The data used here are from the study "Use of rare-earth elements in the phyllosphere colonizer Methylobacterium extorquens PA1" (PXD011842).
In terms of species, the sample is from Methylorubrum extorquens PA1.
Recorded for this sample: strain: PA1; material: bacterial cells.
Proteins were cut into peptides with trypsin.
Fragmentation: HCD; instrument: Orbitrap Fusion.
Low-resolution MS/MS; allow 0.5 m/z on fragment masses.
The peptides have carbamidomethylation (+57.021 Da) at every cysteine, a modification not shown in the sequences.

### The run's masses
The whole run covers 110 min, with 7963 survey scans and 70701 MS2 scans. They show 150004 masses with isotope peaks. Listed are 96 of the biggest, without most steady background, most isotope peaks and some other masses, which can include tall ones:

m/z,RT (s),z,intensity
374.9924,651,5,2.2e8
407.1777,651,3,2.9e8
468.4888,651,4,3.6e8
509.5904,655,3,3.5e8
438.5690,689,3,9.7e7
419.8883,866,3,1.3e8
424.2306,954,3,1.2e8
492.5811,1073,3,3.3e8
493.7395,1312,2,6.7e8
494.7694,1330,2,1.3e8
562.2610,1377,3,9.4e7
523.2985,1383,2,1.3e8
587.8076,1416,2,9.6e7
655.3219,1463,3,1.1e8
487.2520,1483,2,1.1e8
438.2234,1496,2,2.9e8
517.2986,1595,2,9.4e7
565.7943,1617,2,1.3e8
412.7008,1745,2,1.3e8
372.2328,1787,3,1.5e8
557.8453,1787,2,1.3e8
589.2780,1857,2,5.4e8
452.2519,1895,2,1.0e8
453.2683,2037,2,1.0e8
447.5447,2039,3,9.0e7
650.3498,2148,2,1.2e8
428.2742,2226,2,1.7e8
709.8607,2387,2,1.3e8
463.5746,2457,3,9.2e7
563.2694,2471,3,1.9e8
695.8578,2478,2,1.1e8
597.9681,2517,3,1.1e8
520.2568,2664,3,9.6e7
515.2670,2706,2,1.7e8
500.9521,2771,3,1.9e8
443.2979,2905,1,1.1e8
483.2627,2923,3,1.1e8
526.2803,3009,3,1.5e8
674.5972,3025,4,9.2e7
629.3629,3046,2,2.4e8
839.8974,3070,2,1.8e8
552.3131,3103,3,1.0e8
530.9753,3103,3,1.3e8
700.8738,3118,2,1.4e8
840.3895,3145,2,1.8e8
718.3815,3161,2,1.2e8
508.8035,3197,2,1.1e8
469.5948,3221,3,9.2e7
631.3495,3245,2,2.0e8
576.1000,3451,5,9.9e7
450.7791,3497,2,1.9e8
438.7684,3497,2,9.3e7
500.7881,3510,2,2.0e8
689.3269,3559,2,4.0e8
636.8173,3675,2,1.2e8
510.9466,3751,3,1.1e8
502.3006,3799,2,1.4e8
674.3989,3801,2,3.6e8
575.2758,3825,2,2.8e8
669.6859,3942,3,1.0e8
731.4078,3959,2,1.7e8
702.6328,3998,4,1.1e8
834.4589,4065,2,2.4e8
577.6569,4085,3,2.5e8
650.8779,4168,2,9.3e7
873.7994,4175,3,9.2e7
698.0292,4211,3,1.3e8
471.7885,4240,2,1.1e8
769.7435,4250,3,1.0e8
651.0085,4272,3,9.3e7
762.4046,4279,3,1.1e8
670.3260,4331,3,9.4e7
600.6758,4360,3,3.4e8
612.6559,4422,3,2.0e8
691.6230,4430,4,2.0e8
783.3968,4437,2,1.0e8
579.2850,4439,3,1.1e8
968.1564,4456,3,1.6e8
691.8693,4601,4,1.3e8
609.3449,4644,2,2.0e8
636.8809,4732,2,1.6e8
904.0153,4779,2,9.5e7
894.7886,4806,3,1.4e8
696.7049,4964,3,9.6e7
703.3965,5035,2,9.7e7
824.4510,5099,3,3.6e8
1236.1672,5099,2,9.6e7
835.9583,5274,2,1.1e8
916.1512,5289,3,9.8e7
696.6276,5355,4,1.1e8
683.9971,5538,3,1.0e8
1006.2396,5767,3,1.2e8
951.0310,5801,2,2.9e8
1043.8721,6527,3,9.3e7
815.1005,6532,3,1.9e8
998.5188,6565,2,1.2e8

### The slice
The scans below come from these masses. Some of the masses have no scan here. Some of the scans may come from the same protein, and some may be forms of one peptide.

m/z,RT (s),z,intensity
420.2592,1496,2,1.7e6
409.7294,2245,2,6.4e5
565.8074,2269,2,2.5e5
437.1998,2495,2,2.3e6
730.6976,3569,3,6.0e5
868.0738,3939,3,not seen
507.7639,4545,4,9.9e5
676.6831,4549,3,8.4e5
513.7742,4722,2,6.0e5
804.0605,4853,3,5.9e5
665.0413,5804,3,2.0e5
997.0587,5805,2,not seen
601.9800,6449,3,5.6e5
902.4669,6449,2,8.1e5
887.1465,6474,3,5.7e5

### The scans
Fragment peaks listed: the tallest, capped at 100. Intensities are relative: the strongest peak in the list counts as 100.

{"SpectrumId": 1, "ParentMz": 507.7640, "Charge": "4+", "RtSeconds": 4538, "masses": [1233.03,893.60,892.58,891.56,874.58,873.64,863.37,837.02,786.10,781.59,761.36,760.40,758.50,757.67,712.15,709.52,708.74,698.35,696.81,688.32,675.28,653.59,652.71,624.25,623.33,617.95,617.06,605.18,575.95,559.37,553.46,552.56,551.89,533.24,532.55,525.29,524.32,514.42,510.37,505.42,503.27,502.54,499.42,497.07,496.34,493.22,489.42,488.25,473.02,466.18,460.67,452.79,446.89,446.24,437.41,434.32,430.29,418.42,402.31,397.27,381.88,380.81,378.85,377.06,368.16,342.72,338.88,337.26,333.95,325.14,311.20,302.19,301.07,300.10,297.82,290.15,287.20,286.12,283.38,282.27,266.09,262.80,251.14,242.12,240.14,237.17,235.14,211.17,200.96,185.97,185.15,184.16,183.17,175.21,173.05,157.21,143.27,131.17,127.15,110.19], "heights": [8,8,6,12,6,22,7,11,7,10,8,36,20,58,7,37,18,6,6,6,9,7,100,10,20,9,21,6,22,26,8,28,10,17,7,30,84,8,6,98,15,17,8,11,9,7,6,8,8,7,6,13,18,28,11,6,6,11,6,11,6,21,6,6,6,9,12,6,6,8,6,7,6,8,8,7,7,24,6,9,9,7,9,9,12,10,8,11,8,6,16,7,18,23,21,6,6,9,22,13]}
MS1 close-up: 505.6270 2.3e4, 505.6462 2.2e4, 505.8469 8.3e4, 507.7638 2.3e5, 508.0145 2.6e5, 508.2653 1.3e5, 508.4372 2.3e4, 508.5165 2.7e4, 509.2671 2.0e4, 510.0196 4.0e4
Top candidate: GDLAGTPLADLMLHVPHDR (0.99)
Explained peaks: {"H immonium": 110.19, "y1-H2O": 157.21, "b2": 173.05, "y1": 175.21, "y4^2": 262.80, "b3": 286.12, "y2": 290.15, "y6^2": 380.81, "y7^2": 437.41, "y13^3": 505.42, "y4": 524.32, "y4 13C": 525.29, "y9^2": 559.37, "y10^2": 617.06, "y5": 623.33, "y5 13C": 624.25, "y11^2": 652.71, "y13^2": 757.67, "y6": 760.40, "y6 13C": 761.36}

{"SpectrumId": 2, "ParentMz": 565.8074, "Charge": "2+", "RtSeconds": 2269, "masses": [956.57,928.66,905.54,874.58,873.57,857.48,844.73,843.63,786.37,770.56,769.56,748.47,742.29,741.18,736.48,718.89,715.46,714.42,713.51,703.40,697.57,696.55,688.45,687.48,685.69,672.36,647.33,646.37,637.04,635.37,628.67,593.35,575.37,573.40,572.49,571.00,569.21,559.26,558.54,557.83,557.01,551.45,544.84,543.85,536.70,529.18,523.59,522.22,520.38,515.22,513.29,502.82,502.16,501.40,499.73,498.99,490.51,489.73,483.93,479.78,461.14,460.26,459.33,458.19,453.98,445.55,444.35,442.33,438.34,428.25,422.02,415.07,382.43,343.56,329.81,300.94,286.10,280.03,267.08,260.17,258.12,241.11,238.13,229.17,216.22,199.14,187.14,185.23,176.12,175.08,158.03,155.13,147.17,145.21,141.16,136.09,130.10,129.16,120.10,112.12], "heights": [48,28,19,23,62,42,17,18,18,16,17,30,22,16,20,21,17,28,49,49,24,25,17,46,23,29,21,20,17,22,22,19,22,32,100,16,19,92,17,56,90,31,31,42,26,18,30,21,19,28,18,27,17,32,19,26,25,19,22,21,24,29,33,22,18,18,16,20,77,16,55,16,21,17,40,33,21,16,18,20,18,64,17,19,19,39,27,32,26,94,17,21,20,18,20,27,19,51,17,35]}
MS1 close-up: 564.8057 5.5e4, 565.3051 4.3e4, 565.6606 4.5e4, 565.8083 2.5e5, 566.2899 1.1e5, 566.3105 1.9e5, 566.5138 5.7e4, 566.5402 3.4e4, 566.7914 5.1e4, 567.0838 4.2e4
Top candidate: TRWDLGGAVR (0.99)
Explained peaks: {"y1": 175.08, "b2": 258.12, "y5-NH3": 442.33, "b3": 444.35, "y5": 459.33, "parent-H2O^2": 557.01, "b4": 559.26, "y6": 572.49, "y6 13C": 573.40, "b5": 672.36, "y7": 687.48, "y7 13C": 688.45, "b7": 786.37, "b8": 857.48, "y8": 873.57, "y8 13C": 874.58, "b9": 956.57}

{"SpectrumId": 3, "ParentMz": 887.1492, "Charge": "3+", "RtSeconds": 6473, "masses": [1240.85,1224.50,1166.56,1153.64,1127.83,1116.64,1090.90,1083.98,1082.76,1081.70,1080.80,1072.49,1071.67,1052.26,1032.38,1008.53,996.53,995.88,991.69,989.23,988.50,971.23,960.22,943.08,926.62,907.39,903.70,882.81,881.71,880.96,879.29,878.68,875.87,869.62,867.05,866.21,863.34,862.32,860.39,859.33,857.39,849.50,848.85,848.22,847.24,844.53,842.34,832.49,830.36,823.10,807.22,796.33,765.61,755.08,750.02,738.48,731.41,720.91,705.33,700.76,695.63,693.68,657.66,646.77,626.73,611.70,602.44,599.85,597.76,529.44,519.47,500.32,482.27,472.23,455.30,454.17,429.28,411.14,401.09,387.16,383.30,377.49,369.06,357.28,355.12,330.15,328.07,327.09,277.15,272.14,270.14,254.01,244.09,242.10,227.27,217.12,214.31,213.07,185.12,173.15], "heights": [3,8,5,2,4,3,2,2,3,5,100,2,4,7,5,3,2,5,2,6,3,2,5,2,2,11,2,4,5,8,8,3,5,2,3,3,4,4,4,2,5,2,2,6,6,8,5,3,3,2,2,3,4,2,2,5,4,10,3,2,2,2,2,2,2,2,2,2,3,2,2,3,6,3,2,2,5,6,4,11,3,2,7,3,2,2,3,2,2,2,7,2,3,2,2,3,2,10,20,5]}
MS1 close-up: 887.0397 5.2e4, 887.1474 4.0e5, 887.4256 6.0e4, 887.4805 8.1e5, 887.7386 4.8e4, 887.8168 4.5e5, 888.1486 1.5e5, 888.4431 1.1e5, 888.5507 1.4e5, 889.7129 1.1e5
Top candidate: VIDTAPSYGTAEDVLGLILEGLREK (0.99)
Explained peaks: {"a2": 185.12, "b2": 213.07, "b3": 328.07, "b4": 429.28, "b5": 500.32, "y5": 602.44, "y20^3": 720.91, "y6": 731.41, "y7": 844.53, "b8": 847.24, "parent-H2O^3": 880.96, "y17^2": 907.39, "y20^2": 1080.80, "y22^2": 1166.56}

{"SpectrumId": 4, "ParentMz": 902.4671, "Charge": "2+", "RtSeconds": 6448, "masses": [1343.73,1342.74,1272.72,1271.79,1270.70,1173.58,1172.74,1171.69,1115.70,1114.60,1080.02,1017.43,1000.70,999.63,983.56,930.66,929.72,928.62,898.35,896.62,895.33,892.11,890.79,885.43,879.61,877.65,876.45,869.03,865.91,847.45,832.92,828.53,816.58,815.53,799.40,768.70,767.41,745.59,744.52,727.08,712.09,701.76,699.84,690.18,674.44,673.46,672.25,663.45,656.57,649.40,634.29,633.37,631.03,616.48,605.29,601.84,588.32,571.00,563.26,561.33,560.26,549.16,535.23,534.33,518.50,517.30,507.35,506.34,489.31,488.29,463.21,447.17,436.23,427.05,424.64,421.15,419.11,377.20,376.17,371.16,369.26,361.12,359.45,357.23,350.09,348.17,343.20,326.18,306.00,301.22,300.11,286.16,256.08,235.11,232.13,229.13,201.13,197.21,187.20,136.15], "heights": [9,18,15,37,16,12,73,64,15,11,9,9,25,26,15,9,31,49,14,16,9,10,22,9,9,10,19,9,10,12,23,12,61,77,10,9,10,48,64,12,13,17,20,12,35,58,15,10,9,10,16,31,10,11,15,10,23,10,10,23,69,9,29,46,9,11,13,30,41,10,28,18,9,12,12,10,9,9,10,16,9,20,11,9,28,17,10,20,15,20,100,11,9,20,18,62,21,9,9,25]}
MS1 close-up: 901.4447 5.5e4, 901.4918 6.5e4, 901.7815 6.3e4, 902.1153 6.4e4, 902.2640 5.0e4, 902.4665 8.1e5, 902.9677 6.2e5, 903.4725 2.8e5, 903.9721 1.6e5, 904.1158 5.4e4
Top candidate: DLAYAVGDALAALAQEGR (0.99)
Explained peaks: {"Y immonium": 136.15, "a2": 201.13, "b2": 229.13, "y2": 232.13, "b3": 300.11, "y3-H2O": 343.20, "y3": 361.12, "b4": 463.21, "y4": 489.31, "a5": 506.34, "b5": 534.33, "y5": 560.26, "y5 13C": 561.33, "b6": 633.37, "b6 13C": 634.29, "y6": 673.46, "y7": 744.52, "y8": 815.53, "b9": 876.45, "b9 13C": 877.65, "y9": 928.62, "y9 13C": 929.72, "y10": 999.63, "y11": 1114.60, "y12": 1171.69, "y13": 1270.70}

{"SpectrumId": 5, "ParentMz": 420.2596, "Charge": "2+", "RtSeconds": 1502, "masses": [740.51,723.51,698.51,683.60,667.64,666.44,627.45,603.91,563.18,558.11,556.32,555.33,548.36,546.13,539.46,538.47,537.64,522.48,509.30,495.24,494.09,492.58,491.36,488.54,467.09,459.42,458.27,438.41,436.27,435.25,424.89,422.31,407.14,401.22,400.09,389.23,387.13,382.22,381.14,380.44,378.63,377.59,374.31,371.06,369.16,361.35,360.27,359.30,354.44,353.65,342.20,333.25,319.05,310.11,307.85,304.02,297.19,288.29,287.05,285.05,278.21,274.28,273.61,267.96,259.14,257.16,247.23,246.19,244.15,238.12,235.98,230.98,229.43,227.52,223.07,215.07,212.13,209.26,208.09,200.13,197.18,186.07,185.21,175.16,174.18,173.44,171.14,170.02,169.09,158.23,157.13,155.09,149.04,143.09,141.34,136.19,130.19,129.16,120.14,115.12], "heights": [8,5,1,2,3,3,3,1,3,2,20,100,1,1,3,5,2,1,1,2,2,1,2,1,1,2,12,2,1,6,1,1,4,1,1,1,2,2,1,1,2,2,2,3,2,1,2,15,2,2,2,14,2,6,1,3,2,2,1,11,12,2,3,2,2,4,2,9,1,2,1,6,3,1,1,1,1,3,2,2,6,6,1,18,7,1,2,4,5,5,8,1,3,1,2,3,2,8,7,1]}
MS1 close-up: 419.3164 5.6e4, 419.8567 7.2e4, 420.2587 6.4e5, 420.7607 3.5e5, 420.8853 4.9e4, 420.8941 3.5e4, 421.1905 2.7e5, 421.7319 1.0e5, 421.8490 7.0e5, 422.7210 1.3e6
Top candidate: VGQPVLAR (0.99)
Explained peaks: {"a2": 129.16, "b2": 157.13, "y1": 175.16, "y2": 246.19, "a3": 257.16, "y5^2": 278.21, "b3": 285.05, "y3": 359.30, "y3 13C": 360.27, "b4": 382.22, "y4": 458.27, "y4 13C": 459.42, "y5": 555.33, "y5 13C": 556.32, "y6-NH3": 666.44, "y7-NH3": 723.51, "y7": 740.51}

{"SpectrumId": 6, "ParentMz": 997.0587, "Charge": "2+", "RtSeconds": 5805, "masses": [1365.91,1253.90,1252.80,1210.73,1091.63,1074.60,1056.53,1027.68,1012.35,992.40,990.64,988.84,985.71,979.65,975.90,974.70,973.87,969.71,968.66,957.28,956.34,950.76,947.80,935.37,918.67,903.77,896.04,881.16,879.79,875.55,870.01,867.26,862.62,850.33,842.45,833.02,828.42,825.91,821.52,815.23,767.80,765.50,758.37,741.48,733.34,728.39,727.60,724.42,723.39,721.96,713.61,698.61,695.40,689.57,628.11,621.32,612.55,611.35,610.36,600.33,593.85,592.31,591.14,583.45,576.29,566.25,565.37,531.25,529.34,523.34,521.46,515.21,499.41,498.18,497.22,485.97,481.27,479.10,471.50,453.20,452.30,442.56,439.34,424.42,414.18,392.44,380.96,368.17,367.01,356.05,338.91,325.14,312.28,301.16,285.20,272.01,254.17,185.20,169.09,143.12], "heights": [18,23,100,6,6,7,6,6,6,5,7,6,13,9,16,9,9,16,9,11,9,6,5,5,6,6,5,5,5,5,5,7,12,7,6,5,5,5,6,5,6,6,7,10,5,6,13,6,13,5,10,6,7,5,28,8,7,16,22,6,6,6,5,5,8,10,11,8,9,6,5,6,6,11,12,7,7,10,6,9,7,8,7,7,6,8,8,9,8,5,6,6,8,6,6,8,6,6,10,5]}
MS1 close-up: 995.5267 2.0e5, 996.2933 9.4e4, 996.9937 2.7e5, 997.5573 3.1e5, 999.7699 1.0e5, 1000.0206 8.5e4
Top candidate: EGINTLLPVAQVGGDLIGAR (0.90)
Explained peaks: {"b2-H2O": 169.09, "b4": 414.18, "b5-H2O": 497.22, "y5": 529.34, "a6": 600.33, "b6-H2O": 610.36, "b7-H2O": 723.39, "b7": 741.48, "b8-NH3": 821.52, "y10-NH3": 968.66, "y10": 985.71, "b10-H2O": 990.64, "y13": 1252.80, "y13 13C": 1253.90, "y14": 1365.91}

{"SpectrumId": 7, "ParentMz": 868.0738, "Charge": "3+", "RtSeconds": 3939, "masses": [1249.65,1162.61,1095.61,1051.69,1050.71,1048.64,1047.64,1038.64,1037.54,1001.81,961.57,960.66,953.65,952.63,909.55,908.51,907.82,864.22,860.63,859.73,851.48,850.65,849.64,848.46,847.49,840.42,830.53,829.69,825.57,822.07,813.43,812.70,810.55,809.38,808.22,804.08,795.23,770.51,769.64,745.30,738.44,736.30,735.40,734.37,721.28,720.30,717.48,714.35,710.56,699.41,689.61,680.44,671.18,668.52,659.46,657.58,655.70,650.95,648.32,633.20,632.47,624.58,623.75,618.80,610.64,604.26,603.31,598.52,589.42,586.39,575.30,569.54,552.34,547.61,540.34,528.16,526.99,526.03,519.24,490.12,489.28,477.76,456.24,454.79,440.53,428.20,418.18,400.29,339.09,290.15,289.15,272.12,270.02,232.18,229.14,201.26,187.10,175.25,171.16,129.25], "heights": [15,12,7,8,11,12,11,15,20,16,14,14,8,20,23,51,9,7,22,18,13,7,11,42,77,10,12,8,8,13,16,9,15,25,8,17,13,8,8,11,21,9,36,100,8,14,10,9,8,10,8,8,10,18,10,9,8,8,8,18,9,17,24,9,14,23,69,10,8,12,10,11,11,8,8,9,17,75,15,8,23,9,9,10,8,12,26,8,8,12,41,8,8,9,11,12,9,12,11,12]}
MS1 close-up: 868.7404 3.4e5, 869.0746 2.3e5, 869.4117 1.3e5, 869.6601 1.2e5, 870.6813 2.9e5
Top candidate: DLEGHSVAVEGTSASDSLLMNAEGGR (0.99)
Explained peaks: {"y1": 175.25, "b2": 229.14, "y2": 232.18, "y3": 289.15, "y4-H2O": 400.29, "y4": 418.18, "b9^2": 454.79, "y5": 489.28, "y5 13C": 490.12, "b10^2": 519.24, "b5": 552.34, "b12^2": 598.52, "y6": 603.31, "y6 13C": 604.26, "b14-H2O^2": 668.52, "y7": 734.37, "y7 13C": 735.40, "b7": 738.44, "b16-H2O^2": 769.64, "b8": 809.38, "b8 13C": 810.55, "b17^2": 822.07, "y8": 847.49, "y8 13C": 848.46, "b9": 908.51, "b9 13C": 909.55, "y9": 960.66, "b10": 1037.54, "b10 13C": 1038.64, "y10": 1047.64, "b21-H2O^2": 1048.64, "y11": 1162.61, "y12": 1249.65}

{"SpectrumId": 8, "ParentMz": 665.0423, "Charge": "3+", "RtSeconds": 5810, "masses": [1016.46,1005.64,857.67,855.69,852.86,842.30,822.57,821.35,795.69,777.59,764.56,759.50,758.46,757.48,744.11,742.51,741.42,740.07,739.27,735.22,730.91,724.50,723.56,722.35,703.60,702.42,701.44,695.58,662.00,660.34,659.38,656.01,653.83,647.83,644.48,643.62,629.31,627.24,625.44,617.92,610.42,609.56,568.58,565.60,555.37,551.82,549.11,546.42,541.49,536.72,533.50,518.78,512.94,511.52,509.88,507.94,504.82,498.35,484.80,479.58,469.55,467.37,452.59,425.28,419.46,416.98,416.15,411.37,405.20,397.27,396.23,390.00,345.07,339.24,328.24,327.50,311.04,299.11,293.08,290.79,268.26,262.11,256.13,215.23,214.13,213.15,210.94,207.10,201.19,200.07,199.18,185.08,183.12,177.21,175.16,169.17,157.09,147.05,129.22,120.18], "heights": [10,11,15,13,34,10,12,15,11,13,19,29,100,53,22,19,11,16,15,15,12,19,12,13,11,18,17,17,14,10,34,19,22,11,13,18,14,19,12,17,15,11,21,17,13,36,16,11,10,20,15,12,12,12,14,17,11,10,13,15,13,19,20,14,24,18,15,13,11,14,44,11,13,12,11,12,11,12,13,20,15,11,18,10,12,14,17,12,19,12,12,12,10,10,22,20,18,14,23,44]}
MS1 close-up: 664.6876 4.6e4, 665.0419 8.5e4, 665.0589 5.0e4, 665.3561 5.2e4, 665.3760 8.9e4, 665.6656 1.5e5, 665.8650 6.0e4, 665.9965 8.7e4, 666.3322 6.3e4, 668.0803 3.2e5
Top candidate: EGINTLLPVAQVGGDLIGAR (0.90)
Explained peaks: {"y1": 175.16, "b4-H2O": 396.23, "b4-H2O 13C": 397.27, "y4": 416.15, "b10^2": 504.82, "parent-H2O^3": 659.38, "y7": 701.44, "y15^2": 740.07, "b7": 741.42, "y8": 758.46, "y8 13C": 759.50, "y9": 857.67}

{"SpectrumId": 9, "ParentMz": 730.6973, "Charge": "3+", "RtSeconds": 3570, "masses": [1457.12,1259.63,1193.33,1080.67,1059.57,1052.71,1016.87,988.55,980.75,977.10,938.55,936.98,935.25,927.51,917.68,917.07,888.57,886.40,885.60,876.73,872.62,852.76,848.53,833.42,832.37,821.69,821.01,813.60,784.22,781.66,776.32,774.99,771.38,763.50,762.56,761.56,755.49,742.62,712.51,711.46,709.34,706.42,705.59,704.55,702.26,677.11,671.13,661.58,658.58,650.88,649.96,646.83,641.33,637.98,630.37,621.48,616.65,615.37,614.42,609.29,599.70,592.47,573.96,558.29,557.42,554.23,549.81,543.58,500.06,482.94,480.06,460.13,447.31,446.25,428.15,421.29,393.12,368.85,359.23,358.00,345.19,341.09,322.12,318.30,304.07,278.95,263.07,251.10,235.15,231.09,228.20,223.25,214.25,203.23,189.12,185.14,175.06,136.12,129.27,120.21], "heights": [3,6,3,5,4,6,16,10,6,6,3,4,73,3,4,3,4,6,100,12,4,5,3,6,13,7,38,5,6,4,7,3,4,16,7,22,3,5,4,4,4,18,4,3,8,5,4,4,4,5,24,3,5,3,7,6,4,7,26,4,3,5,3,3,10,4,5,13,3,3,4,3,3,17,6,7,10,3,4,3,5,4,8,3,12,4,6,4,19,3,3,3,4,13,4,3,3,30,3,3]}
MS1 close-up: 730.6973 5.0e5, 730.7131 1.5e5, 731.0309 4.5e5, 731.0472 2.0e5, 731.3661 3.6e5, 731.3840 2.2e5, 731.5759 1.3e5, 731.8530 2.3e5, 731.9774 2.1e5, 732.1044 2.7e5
Top candidate: ASYVEDNLAAATGRLPDAAER (0.99)
Explained peaks: {"Y immonium": 136.12, "y1": 175.06, "y2": 304.07, "b3": 322.12, "a4": 393.12, "b4": 421.29, "y4": 446.25, "y4 13C": 447.31, "y10^2": 543.58, "y12^2": 614.42, "y13^2": 649.96, "y14^2": 706.42, "y15^2": 763.50, "y7": 771.38, "y16^2": 821.01, "y17-H2O^2 or y17-NH3^2": 876.73, "y17^2": 885.60, "y8": 927.51, "y18^2": 935.25, "y19^2": 1016.87}

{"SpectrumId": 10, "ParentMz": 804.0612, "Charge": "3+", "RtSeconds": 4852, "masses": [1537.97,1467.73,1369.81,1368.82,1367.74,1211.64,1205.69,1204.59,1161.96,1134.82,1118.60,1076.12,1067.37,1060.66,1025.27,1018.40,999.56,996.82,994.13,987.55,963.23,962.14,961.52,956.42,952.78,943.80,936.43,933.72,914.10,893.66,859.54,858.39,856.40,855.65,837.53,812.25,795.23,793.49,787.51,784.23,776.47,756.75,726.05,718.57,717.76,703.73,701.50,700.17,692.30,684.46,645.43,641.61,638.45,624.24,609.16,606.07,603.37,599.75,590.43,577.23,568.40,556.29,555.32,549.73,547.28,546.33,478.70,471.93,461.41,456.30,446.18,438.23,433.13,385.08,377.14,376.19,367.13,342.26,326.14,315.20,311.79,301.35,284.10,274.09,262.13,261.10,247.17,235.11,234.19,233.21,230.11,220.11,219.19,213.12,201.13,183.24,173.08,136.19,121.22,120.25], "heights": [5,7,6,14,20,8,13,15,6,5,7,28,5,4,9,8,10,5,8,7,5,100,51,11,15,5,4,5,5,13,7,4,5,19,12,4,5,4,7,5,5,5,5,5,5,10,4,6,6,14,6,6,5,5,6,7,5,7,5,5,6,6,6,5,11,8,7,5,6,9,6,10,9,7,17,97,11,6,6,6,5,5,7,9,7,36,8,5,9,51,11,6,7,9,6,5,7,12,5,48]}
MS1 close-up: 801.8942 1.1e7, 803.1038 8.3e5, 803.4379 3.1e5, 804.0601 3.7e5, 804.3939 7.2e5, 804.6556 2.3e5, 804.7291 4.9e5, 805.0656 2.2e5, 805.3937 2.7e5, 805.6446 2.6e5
Top candidate: FLDLPDATAVYSGHDYVLSNGR (0.99)
Explained peaks: {"F immonium": 120.25, "Y immonium": 136.19, "a2": 233.21, "b2": 261.10, "y5^2": 274.09, "b3": 376.19, "b3 13C": 377.14, "y4": 433.13, "y5": 546.33, "y15^3": 547.28, "b5-H2O": 568.40, "y6": 645.43, "y12^2": 684.46, "b6": 701.50, "y16^2": 855.65, "y18-H2O^2 or y18-NH3^2": 952.78, "y18^2": 961.52, "y19^2": 1018.40, "y9": 1060.66, "b21^2": 1118.60, "y11": 1204.59, "y11 13C": 1205.69, "y12": 1367.74, "y12 13C": 1368.82}

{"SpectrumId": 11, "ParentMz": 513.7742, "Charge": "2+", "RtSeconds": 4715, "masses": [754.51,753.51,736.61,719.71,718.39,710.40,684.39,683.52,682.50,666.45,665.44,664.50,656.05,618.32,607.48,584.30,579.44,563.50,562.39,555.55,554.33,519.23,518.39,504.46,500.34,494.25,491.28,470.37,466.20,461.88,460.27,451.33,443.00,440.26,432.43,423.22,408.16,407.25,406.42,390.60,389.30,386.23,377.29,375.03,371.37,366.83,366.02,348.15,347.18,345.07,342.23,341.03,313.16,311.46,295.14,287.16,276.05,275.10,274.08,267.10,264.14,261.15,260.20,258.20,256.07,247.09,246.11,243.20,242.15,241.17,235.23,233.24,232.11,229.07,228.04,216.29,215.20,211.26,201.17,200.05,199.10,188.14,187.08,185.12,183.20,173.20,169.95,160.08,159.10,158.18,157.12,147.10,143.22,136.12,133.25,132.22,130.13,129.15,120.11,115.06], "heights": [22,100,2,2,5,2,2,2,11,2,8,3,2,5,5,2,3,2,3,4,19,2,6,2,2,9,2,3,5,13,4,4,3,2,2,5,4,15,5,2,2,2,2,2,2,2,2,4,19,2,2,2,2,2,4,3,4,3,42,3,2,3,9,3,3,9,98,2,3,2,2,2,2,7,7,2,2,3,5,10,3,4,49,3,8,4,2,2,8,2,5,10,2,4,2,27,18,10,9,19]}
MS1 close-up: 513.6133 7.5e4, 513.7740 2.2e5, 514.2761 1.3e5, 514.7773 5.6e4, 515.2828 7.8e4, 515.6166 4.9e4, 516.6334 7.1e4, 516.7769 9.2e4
Top candidate: SWAQFFLK (0.99)
Explained peaks: {"F immonium": 120.11, "y1-H2O": 129.15, "y1-NH3": 130.13, "y1": 147.10, "W immonium": 159.10, "y2-H2O": 242.15, "a2": 246.11, "b2-H2O": 256.07, "y2": 260.20, "b2": 274.08, "b3": 345.07, "y3-H2O": 389.30, "y3": 407.25, "y3 13C": 408.16, "y4": 554.33, "y5": 682.50, "y5 13C": 683.52, "y6": 753.51, "y6 13C": 754.51}

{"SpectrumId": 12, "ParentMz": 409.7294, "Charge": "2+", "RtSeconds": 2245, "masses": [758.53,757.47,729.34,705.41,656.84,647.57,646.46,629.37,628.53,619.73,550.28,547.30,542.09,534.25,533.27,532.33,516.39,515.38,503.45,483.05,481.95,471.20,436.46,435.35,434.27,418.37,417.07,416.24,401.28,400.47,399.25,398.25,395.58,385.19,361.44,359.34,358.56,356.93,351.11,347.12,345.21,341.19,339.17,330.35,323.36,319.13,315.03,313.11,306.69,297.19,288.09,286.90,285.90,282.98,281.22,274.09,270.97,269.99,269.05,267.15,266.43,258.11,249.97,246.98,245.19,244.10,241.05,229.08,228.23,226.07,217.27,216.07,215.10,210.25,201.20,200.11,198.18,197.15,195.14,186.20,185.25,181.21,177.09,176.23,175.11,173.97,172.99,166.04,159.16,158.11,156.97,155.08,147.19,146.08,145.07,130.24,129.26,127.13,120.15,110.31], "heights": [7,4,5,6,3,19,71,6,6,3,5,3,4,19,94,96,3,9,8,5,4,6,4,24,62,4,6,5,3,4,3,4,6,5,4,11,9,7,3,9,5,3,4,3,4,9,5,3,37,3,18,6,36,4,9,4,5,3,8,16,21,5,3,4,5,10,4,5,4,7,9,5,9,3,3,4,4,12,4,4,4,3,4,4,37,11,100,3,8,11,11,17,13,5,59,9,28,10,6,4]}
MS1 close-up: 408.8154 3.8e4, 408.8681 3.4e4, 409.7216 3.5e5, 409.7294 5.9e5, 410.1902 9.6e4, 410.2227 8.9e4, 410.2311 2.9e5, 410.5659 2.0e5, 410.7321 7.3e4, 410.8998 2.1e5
Top candidate: ATNPFLR (0.85); something unlisted (0.15)
Explained peaks: {"F immonium": 120.15, "a2": 145.07, "b2-H2O": 155.08, "y1-H2O": 156.97, "y1-NH3": 158.11, "b2": 172.99, "y1": 175.11, "b3-H2O": 269.05, "y2": 288.09, "y4-NH3": 515.38, "y4-NH3 13C": 516.39, "y4": 532.33, "y5": 646.46, "y5 13C": 647.57}

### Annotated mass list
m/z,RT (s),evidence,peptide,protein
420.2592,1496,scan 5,VGQPVLAR,gloB
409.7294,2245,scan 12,ATNPFLR,gloB
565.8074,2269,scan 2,TRWDLGGAVR,Transporter substrate-binding domain-containing protein (A0AAX3WLI3)
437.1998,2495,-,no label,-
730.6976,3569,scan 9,ASYVEDNLAAATGRLPDAAER,Aldo/keto reductase (A0AAX3WBW0)
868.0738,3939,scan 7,DLEGHSVAVEGTSASDSLLMNAEGGR,Transporter substrate-binding domain-containing protein (A0AAX3WLI3)
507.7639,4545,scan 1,GDLAGTPLADLMLHVPHDR,Transporter substrate-binding domain-containing protein (A0AAX3WLI3)
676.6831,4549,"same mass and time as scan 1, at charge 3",GDLAGTPLADLMLHVPHDR,Transporter substrate-binding domain-containing protein (A0AAX3WLI3)
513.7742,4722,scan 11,SWAQFFLK,Aldo/keto reductase (A0AAX3WBW0)
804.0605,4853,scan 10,FLDLPDATAVYSGHDYVLSNGR,gloB
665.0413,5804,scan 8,EGINTLLPVAQVGGDLIGAR,HpnL family protein (A0AAX3WAN3)
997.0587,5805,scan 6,EGINTLLPVAQVGGDLIGAR,HpnL family protein (A0AAX3WAN3)
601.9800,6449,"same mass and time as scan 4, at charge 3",DLAYAVGDALAALAQEGR,Transporter substrate-binding domain-containing protein (A0AAX3WLI3)
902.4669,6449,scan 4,DLAYAVGDALAALAQEGR,Transporter substrate-binding domain-containing protein (A0AAX3WLI3)
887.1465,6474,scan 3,VIDTAPSYGTAEDVLGLILEGLREK,Aldo/keto reductase (A0AAX3WBW0)

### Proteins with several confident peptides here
- Scans 1, 2, 4 and 7: 4 peptides of Transporter substrate-binding domain-containing protein (KEC54_07700, A0AAX3WLI3, Methylorubrum extorquens). These scans cover residues 100-118, 155-180, 240-249 and 254-271 of its 289 residues.
- Scans 3, 9 and 11: 3 peptides of Aldo/keto reductase (KEC54_21775, A0AAX3WBW0, Methylorubrum extorquens). These scans cover residues 87-111, 254-261 and 279-299 of its 309 residues.
- Scans 5, 10 and 12: 3 peptides of Hydroxyacylglutathione hydrolase (gloB, B7KNY3, Methylorubrum extorquens). These scans cover residues 161-182 and 221-235 of its 259 residues.